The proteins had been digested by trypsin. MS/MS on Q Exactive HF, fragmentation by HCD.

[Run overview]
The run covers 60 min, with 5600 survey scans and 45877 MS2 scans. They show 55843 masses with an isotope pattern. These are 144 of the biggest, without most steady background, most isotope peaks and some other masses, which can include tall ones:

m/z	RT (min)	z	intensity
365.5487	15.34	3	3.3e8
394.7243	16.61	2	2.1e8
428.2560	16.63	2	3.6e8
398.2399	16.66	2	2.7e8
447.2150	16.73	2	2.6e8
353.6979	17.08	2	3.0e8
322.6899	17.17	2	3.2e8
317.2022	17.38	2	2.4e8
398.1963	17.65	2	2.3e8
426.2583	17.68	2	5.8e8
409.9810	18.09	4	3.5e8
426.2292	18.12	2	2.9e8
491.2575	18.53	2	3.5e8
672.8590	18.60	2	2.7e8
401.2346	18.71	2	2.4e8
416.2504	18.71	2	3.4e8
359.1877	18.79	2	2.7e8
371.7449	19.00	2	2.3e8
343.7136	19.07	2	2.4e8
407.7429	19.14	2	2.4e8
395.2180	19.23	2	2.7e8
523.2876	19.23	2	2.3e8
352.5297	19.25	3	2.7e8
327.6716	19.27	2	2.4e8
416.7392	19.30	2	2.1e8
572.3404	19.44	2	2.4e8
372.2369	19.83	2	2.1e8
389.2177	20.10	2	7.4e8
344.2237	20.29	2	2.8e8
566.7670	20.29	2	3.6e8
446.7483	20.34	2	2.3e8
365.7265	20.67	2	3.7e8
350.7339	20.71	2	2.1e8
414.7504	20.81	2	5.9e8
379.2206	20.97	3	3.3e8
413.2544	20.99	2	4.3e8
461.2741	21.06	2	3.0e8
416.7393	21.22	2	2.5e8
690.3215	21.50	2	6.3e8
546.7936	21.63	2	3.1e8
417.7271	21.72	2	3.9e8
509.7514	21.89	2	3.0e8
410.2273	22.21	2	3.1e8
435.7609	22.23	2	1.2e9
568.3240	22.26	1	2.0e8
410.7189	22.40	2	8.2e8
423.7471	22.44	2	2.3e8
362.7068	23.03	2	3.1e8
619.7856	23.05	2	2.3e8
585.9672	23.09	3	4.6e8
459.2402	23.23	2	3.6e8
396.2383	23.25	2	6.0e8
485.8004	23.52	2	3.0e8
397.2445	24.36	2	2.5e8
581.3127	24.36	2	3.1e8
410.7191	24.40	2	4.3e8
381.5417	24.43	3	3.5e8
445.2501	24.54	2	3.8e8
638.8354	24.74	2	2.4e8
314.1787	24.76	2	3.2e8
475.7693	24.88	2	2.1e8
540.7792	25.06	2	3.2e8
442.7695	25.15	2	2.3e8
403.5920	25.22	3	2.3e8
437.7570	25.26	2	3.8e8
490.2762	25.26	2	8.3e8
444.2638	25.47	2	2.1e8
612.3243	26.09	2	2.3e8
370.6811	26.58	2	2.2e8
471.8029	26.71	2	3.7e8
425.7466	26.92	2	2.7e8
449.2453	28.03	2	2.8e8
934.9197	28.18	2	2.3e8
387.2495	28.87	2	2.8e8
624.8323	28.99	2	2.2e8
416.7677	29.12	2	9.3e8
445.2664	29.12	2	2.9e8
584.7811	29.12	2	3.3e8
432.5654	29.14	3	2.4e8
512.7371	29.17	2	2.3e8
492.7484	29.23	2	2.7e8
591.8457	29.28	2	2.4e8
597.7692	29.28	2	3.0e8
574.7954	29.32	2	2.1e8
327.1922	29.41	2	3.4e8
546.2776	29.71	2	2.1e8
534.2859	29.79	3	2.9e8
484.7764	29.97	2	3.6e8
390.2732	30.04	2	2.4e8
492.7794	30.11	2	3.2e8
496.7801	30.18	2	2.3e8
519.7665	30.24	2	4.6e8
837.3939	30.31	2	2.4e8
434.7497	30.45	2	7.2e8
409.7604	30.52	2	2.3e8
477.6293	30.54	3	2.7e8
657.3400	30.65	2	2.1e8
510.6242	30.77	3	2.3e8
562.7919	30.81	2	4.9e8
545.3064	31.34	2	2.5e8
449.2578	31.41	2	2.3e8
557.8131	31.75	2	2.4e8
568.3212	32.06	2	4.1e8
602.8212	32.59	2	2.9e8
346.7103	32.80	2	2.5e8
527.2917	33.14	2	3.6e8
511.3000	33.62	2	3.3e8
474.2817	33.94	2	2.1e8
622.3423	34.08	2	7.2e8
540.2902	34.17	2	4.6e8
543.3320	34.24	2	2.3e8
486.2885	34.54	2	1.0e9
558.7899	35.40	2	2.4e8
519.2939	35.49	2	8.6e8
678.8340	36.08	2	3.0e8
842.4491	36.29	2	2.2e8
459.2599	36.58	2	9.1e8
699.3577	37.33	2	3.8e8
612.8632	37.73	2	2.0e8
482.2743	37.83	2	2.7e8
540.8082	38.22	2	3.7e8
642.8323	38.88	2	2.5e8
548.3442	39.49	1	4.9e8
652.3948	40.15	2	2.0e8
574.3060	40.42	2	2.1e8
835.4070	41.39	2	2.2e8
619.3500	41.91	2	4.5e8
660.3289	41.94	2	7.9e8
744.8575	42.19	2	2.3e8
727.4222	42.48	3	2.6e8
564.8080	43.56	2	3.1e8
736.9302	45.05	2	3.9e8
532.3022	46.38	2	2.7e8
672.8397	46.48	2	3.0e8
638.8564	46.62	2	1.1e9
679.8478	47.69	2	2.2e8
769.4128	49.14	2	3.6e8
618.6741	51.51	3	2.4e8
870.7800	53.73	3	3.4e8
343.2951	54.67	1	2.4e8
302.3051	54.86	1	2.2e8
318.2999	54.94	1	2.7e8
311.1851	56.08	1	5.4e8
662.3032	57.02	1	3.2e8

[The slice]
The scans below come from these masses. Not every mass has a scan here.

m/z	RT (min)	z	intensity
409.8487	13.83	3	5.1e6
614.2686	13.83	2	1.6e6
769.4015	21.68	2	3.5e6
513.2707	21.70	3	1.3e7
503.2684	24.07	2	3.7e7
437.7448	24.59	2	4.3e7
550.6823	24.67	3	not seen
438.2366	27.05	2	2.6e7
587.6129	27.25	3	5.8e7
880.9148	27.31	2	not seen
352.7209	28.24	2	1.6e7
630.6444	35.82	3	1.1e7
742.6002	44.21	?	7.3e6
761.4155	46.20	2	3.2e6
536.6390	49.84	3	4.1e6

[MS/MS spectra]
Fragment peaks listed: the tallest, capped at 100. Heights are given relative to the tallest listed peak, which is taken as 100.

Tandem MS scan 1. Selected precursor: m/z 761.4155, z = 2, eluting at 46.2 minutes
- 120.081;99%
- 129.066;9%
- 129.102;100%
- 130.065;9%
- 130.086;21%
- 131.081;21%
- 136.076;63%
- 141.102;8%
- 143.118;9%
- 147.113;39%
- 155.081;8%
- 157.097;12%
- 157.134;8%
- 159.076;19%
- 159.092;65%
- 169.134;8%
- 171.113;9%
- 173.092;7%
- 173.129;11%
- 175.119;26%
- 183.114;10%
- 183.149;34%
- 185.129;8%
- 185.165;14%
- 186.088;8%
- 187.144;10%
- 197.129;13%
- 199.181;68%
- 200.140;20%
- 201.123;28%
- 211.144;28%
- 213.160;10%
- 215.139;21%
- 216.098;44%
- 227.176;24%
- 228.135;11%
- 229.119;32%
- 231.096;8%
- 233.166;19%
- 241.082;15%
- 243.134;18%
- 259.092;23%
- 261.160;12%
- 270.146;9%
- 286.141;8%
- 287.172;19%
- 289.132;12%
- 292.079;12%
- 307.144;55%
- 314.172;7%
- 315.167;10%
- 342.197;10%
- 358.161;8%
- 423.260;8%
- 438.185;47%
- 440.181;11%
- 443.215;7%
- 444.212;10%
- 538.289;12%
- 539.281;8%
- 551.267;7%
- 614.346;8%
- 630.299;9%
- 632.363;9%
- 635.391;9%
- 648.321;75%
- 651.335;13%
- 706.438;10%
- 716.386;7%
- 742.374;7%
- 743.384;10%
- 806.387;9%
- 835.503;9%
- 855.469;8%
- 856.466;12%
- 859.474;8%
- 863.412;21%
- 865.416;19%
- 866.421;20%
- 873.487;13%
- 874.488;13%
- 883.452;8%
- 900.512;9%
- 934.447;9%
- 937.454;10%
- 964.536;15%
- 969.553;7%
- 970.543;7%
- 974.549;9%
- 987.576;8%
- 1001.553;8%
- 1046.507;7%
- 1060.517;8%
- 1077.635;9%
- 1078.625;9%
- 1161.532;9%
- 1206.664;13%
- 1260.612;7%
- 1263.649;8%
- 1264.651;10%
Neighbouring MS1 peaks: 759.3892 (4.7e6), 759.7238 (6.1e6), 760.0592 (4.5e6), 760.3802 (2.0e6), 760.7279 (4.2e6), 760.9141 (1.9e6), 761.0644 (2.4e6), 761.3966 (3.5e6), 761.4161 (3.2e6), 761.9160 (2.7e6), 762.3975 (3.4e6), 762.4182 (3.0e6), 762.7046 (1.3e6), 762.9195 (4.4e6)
Match: SAGVEIEALIDYIK via the M+1 peak
Chance of being right: 98%
Other possibilities: n/a
Annotated peaks:
y1-H2O 129.102
y1-NH3 130.086
a2 131.081
imm(Y) 136.076
y1 147.113
b2 159.076
b3 216.098
a4 287.172
b4 315.167
y3 423.260
b5 444.212
y4 538.289
b6-H2O 539.281
y8 964.536
y10 1206.664

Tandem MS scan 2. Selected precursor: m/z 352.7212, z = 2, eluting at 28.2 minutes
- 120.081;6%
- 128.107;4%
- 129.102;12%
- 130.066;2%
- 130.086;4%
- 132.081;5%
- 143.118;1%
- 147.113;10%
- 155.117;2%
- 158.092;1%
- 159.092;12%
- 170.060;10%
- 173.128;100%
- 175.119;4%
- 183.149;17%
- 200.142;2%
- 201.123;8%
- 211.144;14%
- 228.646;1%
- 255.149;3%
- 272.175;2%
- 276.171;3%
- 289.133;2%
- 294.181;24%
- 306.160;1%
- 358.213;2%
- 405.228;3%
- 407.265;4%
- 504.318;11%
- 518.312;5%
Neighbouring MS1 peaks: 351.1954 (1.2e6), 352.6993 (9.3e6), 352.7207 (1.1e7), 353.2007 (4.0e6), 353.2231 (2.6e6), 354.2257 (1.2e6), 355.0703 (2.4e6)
Match: unknown

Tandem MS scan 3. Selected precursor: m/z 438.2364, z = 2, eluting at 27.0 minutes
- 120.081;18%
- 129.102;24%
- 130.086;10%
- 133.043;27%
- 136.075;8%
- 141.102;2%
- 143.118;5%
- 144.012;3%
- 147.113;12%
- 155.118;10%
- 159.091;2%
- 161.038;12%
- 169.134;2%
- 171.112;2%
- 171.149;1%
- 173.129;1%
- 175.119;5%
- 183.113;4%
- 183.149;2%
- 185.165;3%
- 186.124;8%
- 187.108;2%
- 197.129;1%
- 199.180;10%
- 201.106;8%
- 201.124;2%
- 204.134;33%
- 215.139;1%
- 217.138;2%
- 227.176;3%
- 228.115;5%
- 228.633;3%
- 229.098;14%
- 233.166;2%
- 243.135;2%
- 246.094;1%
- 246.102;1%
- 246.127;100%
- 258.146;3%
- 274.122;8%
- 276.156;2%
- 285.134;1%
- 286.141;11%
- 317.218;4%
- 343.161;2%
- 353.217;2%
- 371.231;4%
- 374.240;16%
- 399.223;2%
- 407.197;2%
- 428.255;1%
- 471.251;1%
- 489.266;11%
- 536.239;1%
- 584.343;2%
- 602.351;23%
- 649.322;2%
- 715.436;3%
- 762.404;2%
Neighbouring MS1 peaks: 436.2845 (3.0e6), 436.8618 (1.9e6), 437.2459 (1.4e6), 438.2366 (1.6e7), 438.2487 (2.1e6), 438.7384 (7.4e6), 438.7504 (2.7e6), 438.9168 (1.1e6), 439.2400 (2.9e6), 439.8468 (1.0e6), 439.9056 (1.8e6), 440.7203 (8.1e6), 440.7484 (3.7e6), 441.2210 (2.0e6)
Match: C[Carbamidomethyl]ILN[Deamidated]GLGK
Chance of being right: 99%
Other possibilities: n/a
Annotated peaks:
y1-H2O 129.102
y1-NH3 130.086
a1 133.043
GL-CO internal 143.118
y1 147.113
GL internal 171.112
y2-H2O 186.124
y2-NH3 187.108
IL-CO internal 199.180
y2 204.134
IL internal 227.176
a2 246.127
b2 274.122
LN[Deamidated]G internal 286.141
y3 317.218
N[Deamidated]GLG internal 343.161
y4 374.240
ILN[Deamidated]G internal 399.223
y5 489.266
y6 602.351
y7 715.436

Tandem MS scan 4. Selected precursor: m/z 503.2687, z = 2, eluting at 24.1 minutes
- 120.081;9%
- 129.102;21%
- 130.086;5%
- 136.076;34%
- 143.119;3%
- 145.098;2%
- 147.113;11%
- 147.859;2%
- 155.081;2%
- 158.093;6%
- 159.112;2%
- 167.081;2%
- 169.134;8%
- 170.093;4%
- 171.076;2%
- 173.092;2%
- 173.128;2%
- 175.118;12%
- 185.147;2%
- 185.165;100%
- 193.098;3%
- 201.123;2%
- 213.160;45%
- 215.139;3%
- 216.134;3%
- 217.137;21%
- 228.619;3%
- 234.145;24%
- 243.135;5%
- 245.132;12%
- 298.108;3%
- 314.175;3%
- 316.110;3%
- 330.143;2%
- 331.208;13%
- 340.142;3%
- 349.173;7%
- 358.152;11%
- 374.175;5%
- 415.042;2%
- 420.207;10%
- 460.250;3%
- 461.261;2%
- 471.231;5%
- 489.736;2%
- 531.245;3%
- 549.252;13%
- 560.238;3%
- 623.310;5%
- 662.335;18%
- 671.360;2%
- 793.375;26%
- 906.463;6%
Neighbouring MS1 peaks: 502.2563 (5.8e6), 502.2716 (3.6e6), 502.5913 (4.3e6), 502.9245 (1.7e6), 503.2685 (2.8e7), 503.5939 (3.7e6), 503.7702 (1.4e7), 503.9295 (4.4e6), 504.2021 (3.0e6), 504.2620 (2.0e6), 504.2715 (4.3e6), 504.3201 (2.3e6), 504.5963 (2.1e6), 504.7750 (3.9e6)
Match: VLMLEADSK
Chance of being right: 99%
Other possibilities: n/a
Annotated peaks:
y1-H2O 129.102
y1-NH3 130.086
y1 147.113
a2 185.165
b2 213.160
LE-CO internal 215.139
y2-H2O 216.134
LM-CO internal 217.137
y2 234.145
LE internal 243.135
LM internal 245.132
y3 349.173
MLE internal 374.175
y4 420.207
y5-H2O 531.245
y5 549.252
y6 662.335
y7 793.375
y8 906.463

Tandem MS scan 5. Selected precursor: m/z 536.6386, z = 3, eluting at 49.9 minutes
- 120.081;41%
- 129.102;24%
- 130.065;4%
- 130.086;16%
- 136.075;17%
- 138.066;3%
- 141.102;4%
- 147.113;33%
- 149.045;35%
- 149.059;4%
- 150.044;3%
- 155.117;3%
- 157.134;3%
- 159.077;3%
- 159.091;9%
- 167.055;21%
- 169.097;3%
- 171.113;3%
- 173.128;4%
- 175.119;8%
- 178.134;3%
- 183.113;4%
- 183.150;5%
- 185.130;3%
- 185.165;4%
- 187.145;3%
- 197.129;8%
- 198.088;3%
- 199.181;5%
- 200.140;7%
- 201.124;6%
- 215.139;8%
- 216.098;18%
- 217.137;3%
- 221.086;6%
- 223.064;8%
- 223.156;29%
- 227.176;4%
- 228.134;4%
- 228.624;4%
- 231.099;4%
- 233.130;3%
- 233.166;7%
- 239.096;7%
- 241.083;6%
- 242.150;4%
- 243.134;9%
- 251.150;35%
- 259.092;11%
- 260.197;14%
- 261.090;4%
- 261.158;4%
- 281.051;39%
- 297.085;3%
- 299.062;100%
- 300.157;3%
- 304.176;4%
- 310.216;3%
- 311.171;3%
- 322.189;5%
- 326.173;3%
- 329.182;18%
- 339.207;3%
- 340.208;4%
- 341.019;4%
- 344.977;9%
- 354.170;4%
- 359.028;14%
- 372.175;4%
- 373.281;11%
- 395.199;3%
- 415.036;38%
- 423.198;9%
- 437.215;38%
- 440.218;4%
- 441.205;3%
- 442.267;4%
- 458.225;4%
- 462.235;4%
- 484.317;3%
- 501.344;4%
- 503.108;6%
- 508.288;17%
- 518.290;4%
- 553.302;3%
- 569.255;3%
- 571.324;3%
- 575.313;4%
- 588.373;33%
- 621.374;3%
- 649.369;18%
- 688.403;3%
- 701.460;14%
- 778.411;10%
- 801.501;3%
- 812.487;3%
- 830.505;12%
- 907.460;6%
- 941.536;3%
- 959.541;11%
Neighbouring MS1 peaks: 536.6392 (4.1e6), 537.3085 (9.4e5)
Match: HIADVIEEISQLLK
Chance of being right: 99%
Other possibilities: n/a
Annotated peaks:
y1-H2O 129.102
y1-NH3 130.086
y1 147.113
y3²⁺ 187.145
a2 223.156
b2 251.150
y2 260.197
IAD internal 300.157
b3-H2O 304.176
ISQ-H2O internal 311.171
b3 322.189
ISQ internal 329.182
IEE-H2O internal 354.170
IEE internal 372.175
y3 373.281
b4 437.215
ISQL internal 442.267
EISQ internal 458.225
y4-NH3 484.317
y4 501.344
y5 588.373
a6 621.374
b6 649.369
y6 701.460
b7 778.411
y7-H2O 812.487
y7 830.505
b8 907.460
y8-H2O 941.536
y8 959.541

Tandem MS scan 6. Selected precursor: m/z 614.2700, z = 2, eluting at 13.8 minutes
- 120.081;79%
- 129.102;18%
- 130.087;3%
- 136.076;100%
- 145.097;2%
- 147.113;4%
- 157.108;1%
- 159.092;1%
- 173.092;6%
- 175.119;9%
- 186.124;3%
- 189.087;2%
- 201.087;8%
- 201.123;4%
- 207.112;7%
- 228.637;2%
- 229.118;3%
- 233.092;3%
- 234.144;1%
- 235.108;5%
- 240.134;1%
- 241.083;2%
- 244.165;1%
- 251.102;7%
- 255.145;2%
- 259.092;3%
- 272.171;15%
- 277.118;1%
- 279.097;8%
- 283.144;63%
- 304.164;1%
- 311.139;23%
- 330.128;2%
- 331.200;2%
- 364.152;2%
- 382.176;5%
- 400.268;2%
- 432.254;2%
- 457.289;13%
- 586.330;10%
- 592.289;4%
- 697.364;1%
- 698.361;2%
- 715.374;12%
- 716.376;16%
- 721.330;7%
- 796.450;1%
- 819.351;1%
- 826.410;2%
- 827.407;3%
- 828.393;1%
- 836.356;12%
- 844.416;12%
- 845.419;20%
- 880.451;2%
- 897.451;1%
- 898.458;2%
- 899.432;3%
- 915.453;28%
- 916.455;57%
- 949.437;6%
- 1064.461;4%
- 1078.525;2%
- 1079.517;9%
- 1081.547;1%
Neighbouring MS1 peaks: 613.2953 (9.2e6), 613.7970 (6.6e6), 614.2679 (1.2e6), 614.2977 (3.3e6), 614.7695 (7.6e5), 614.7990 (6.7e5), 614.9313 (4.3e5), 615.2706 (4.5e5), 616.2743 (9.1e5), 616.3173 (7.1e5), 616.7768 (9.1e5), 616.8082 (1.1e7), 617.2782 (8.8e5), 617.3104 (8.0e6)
Match: YDIDEC[Carbamidomethyl]KER
Chance of being right: 99%
Other possibilities: n/a
Annotated peaks:
imm(Y) 136.076
y1-H2O 157.108
y1 175.119
a2 251.102
b2 279.097
y2 304.164
y3 432.254
y4 592.289
y5 721.330
y6 836.356
y7 949.437
y8 1064.461
Looks chimeric with: FYAEEEGKPR [z=2] - y2 272.171, b2 311.139, b3 382.176, y3 400.268, y4 457.289, y5 586.330, y6 715.374, y7 844.416, y8 915.453

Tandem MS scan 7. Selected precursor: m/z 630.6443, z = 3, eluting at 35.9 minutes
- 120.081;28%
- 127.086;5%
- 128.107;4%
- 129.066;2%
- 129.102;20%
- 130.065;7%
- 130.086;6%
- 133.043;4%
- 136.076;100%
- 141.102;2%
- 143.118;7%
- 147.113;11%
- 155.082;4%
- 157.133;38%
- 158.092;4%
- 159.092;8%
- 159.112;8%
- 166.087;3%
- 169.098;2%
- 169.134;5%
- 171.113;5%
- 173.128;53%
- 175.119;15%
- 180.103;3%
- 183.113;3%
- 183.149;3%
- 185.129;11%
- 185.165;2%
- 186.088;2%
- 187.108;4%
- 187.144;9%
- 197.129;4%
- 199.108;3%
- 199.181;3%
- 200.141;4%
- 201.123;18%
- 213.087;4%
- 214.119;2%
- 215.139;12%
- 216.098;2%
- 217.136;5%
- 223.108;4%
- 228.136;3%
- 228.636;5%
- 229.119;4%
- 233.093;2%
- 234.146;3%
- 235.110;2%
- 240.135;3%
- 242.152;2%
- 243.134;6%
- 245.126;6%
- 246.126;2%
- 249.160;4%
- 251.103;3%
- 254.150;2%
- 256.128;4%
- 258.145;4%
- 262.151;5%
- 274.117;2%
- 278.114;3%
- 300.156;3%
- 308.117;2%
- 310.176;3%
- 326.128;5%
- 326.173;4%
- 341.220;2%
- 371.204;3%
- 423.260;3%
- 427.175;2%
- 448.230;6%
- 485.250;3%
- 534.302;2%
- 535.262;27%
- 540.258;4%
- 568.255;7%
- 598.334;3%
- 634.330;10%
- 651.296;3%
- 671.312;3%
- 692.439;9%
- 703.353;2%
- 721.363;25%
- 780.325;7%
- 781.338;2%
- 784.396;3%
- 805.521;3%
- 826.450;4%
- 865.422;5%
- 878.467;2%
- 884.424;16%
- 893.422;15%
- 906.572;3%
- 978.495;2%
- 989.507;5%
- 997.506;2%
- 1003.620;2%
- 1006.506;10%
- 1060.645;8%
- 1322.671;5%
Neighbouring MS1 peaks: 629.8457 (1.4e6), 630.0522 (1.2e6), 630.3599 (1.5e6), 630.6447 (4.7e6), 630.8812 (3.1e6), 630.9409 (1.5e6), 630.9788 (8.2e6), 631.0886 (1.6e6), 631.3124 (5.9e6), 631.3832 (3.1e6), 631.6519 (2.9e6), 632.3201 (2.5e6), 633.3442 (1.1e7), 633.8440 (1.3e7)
Match: LEGMHPDLIYSVSWSR
Chance of being right: 99%
Other possibilities: n/a
Annotated peaks:
imm(Y) 136.076
y1-NH3 158.092
imm(W) 159.092
y1 175.119
a2 215.139
b2 243.134
y2-NH3 245.126
y2 262.151
b3 300.156
GMH internal 326.128
PDL internal 326.173
y3 448.230
y4 535.262
a5 540.258
b5 568.255
y5 634.330
y6-H2O 703.353
y6 721.363
a8 865.422
y7 884.424
b8 893.422
y8 997.506
b9 1006.506
y11 1322.671
Looks chimeric with: AISSC[Carbamidomethyl]GLNVYDILNHSK [z=3] - y1 147.113, b2 185.129, y2 234.146, y3 371.204, y4 485.250, y5 598.334, y8 989.507

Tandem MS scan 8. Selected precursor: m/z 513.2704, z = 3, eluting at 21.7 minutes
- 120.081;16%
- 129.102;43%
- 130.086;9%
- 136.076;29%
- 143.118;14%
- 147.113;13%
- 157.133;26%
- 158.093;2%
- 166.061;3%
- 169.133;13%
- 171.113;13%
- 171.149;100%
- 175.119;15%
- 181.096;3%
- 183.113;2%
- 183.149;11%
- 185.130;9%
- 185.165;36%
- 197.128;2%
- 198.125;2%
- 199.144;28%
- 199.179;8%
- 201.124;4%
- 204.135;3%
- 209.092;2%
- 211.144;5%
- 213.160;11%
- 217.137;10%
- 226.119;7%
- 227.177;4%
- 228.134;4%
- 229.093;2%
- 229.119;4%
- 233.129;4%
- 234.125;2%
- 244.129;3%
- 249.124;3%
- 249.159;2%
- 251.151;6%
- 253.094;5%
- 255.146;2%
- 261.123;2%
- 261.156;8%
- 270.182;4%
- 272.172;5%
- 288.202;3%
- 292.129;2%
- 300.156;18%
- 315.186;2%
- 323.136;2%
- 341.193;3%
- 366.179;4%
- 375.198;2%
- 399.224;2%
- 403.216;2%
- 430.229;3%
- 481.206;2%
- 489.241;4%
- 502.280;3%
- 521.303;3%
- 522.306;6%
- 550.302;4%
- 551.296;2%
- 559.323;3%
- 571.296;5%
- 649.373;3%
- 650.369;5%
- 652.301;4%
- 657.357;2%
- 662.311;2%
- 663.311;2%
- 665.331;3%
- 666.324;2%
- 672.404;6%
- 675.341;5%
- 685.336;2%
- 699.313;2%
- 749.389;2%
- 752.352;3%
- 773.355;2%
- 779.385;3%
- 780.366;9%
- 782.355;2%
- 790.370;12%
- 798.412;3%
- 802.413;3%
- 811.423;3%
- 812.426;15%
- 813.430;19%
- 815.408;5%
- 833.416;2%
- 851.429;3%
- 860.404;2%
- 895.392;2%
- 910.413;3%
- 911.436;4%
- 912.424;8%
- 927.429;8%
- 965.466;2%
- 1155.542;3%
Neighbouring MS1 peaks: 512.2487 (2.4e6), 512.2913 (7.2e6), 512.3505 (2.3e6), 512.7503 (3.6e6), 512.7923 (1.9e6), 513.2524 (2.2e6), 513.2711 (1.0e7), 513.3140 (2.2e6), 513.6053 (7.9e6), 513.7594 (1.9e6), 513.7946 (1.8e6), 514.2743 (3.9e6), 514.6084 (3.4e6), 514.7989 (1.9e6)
Match: VVAIDLHDSVNNNK
Chance of being right: 99%
Other possibilities: n/a
Annotated peaks:
y1-H2O 129.102
y1-NH3 130.086
y1 147.113
a2 171.149
b2 199.144
y2-NH3 244.129
y2 261.156
b3 270.182
AID internal 300.156
DLH internal 366.179
y3 375.198
VAID internal 399.224
DLHD internal 481.206
y4 489.241
y6 675.341
y7 790.370
y8 927.429
y10 1155.542

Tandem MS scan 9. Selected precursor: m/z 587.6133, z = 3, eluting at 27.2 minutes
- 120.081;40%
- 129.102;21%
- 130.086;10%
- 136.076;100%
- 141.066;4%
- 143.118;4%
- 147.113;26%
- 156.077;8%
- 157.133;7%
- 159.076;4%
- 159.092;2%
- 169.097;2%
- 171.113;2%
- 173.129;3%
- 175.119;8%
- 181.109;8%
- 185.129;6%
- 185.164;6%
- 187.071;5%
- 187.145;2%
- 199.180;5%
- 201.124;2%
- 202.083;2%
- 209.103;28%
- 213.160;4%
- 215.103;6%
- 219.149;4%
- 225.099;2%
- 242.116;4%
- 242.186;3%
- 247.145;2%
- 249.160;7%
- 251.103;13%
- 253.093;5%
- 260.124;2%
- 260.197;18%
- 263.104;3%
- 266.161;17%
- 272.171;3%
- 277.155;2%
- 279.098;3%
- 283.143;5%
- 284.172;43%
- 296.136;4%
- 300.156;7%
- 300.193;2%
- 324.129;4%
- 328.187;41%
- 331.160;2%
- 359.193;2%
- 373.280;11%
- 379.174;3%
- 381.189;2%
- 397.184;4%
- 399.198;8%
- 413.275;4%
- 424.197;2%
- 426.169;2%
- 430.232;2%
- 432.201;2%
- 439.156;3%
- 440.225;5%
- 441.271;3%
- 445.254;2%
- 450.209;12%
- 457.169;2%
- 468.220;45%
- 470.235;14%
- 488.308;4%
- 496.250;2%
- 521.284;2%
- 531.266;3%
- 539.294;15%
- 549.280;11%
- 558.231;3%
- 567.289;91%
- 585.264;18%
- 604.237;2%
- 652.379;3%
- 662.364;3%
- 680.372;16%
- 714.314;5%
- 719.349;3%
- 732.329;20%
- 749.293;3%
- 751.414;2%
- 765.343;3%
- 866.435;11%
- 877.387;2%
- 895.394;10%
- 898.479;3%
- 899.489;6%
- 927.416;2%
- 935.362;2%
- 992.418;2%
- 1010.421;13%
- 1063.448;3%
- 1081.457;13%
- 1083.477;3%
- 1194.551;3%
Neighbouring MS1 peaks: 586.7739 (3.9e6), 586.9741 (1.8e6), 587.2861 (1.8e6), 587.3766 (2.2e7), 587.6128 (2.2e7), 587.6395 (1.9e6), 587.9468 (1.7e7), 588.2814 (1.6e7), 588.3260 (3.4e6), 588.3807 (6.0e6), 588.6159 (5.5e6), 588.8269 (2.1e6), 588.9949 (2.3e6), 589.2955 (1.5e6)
Match: HASTAVIADYFDADHK
Chance of being right: 99%
Other possibilities: n/a
Annotated peaks:
imm(F) 120.081
y1-H2O 129.102
y1-NH3 130.086
imm(Y) 136.076
AS-H2O internal 141.066
AV-CO internal 143.118
y1 147.113
IA-CO internal 157.133
AS internal 159.076
AV internal 171.113
a2 181.109
IA internal 185.129
VI-CO internal 185.164
AD internal 187.071
b2 209.103
VI internal 213.160
DH-CO internal 225.099
AST-H2O internal 242.116
DY-CO internal 251.103
DH internal 253.093
AST internal 260.124
FD internal 263.104
y2-H2O 266.161
DY internal 279.098
y2 284.172
b3 296.136
IAD internal 300.156
ADH internal 324.129
ASTA internal 331.160
STAV internal 359.193
b4-H2O 379.174
y3-H2O 381.189
b4 397.184
y3 399.198
DYF internal 426.169
DADH internal 439.156
a5 440.225
b5-H2O 450.209
b5 468.220
y4 470.235
a6 539.294
b6-H2O 549.280
b6 567.289
y5 585.264
a7 652.379
b7-H2O 662.364
b7 680.372
y6-H2O 714.314
y6 732.329
b8 751.414
b9 866.435
y7-H2O 877.387
y7 895.394
y8-H2O 992.418
y8 1010.421
y9-H2O 1063.448
y9 1081.457
y10 1194.551

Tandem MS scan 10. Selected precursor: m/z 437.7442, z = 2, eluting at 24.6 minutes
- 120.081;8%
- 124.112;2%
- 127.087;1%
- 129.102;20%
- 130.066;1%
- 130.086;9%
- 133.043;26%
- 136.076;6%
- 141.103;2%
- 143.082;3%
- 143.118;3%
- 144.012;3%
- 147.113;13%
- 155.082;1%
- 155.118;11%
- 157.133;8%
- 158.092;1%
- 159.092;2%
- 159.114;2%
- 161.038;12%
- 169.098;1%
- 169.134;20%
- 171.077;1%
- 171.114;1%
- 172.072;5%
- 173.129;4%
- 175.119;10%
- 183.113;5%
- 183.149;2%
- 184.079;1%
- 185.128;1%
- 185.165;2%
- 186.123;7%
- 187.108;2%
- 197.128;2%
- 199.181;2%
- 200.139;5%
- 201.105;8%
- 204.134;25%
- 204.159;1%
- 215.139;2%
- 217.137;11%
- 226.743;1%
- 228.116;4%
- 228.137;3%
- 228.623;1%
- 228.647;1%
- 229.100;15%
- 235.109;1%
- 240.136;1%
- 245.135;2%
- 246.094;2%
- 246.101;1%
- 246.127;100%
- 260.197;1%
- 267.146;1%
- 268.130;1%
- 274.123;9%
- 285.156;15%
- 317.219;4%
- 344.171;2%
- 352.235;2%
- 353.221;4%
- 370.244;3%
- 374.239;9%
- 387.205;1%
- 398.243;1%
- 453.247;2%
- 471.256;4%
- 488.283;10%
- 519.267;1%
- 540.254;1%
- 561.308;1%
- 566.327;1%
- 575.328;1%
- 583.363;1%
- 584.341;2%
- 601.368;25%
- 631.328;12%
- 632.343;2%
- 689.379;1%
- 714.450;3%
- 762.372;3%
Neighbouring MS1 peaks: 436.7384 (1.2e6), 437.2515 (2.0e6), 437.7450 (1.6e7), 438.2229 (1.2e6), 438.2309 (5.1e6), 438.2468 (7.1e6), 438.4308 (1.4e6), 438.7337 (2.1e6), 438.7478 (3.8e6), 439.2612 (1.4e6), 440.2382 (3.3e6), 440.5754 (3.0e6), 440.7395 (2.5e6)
Relative to scan 3, the neutral mass is about 0.98 Da lighter. Recurring here: that scan's b2, y1, y2, y3 and y4. Shifted by that mass: scan 3's y5 to 488.283, y6 to 601.368, y7 to 714.450.
Match: C[Carbamidomethyl]ILNGLGK
Chance of being right: 99%
Other possibilities: n/a
Annotated peaks:
y1-H2O 129.102
y1-NH3 130.086
a1 133.043
GL-CO internal 143.118
y1 147.113
GL internal 171.114
NG internal 172.072
y2-H2O 186.123
y2-NH3 187.108
y2 204.134
a2 246.127
b2 274.123
LNG internal 285.156
y3 317.219
y4 374.239
b3 387.205
ILNG internal 398.243
y5-NH3 471.256
y5 488.283
b5-H2O 540.254
y6-NH3 584.341
y6 601.368
y7 714.450

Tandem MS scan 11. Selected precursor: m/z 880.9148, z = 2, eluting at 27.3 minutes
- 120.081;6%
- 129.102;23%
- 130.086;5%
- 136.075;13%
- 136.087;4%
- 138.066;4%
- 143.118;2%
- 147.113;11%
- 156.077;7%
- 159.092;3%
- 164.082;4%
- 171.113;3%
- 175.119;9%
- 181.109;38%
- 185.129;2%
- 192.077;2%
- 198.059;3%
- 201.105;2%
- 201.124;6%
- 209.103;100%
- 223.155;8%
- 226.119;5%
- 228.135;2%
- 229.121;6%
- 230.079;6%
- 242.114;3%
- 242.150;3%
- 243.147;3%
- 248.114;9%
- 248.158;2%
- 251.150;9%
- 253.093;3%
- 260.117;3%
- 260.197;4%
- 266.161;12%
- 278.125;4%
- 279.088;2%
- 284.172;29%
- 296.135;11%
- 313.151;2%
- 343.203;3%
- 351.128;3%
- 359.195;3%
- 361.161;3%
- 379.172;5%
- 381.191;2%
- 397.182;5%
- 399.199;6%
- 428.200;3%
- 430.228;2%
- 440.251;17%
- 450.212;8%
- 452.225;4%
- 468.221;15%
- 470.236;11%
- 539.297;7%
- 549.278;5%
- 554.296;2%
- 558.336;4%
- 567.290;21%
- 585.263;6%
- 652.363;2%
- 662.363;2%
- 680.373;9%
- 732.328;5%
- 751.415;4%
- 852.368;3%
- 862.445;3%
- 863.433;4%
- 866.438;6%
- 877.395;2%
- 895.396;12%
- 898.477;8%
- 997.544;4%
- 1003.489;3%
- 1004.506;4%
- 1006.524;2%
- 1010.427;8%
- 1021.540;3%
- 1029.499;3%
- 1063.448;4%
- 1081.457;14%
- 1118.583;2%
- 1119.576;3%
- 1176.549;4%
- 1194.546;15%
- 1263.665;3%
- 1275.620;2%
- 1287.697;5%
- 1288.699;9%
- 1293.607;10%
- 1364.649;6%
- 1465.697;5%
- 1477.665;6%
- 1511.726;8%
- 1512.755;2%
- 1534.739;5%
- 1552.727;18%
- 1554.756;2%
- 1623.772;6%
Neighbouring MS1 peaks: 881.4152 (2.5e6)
Same neutral mass as scan 9, at another charge and at about the same time. The peaks in common include scan 9's y3, y4, y5, y6, y7, y8, y9 and y10.
Match: HASTAVIADYFDADHK
Chance of being right: 99%
Other possibilities: n/a
Annotated peaks:
imm(F) 120.081
y1-H2O 129.102
y1-NH3 130.086
imm(Y) 136.075
AV-CO internal 143.118
y1 147.113
AV internal 171.113
a2 181.109
IA internal 185.129
b2 209.103
DH internal 253.093
y2-H2O 266.161
b3-H2O 278.125
y2 284.172
b3 296.135
STAV internal 359.195
b4-H2O 379.172
y3-H2O 381.191
b4 397.182
y3 399.199
b5-H2O 450.212
y4-H2O 452.225
b5 468.221
y4 470.236
a6 539.297
b6-H2O 549.278
b6 567.290
y5 585.263
b7-H2O 662.363
b7 680.373
y6 732.328
b8 751.415
b9 866.438
y7 895.396
y8 1010.427
b10 1029.499
y9-H2O 1063.448
y9 1081.457
y10 1194.546
y11 1293.607
y12 1364.649
y13 1465.697
b14 1477.665
y14 1552.727
y15 1623.772

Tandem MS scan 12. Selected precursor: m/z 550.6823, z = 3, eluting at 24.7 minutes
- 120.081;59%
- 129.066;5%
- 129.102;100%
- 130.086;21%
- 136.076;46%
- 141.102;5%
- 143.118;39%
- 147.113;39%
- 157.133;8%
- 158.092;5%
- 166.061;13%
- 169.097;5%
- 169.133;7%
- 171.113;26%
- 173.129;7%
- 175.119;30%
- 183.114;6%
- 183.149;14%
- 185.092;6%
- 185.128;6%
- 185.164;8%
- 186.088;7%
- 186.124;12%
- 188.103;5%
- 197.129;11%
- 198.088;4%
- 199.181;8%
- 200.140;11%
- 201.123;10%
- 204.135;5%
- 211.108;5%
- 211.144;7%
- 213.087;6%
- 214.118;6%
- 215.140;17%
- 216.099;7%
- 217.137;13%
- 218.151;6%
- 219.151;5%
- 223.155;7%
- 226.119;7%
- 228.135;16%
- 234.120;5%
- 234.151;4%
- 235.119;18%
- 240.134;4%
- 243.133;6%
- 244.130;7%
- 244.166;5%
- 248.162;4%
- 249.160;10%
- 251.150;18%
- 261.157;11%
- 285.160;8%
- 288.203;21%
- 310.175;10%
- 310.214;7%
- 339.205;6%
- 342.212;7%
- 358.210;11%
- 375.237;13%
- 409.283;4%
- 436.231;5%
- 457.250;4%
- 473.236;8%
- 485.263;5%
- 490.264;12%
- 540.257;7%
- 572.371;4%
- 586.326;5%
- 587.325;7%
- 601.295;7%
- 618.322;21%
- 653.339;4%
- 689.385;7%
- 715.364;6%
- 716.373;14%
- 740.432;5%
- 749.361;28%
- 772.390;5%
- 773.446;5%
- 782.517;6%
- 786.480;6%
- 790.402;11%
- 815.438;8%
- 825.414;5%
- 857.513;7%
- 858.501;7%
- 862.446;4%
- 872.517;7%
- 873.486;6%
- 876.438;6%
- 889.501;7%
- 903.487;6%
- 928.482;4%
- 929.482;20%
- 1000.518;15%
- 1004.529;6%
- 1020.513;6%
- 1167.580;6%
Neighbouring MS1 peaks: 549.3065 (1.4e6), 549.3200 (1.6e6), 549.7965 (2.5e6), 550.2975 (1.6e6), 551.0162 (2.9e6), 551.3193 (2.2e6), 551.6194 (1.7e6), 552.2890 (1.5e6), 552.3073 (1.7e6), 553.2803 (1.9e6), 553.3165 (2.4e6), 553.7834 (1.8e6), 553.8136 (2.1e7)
Match: KALEQGLKPIVVINK
Chance of being right: 75%
Other possibilities: n/a
Annotated peaks:
y1-H2O 129.102
y1-NH3 130.086
y1 147.113
b2-NH3 183.114
b2 200.140
y2-NH3 244.130
y2 261.157
y5 572.371
b7 740.432
y7 782.517
Looks chimeric with: LHPHFSAIMQDTVR [z=3] - y1 175.119, b2 251.150, y3 375.237, b4 485.263, y4 490.264, y5 618.322, y6 749.361, b7 790.402, y7 862.446, b8 903.487, y9 1020.513, y10 1167.580

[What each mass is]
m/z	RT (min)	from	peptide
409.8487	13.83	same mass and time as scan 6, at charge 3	YDIDEC[Carbamidomethyl]KER
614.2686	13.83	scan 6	YDIDEC[Carbamidomethyl]KER
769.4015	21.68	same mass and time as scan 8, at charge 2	VVAIDLHDSVNNNK
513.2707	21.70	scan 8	VVAIDLHDSVNNNK
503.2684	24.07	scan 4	VLMLEADSK
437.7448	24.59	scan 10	C[Carbamidomethyl]ILNGLGK
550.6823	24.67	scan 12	KALEQGLKPIVVINK (uncertain)
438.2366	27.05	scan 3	C[Carbamidomethyl]ILN[Deamidated]GLGK
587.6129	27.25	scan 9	HASTAVIADYFDADHK
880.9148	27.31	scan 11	HASTAVIADYFDADHK
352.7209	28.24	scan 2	unlabelled
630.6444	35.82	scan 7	LEGMHPDLIYSVSWSR
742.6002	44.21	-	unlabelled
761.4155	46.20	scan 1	SAGVEIEALIDYIK via the M+1 peak
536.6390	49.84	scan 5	HIADVIEEISQLLK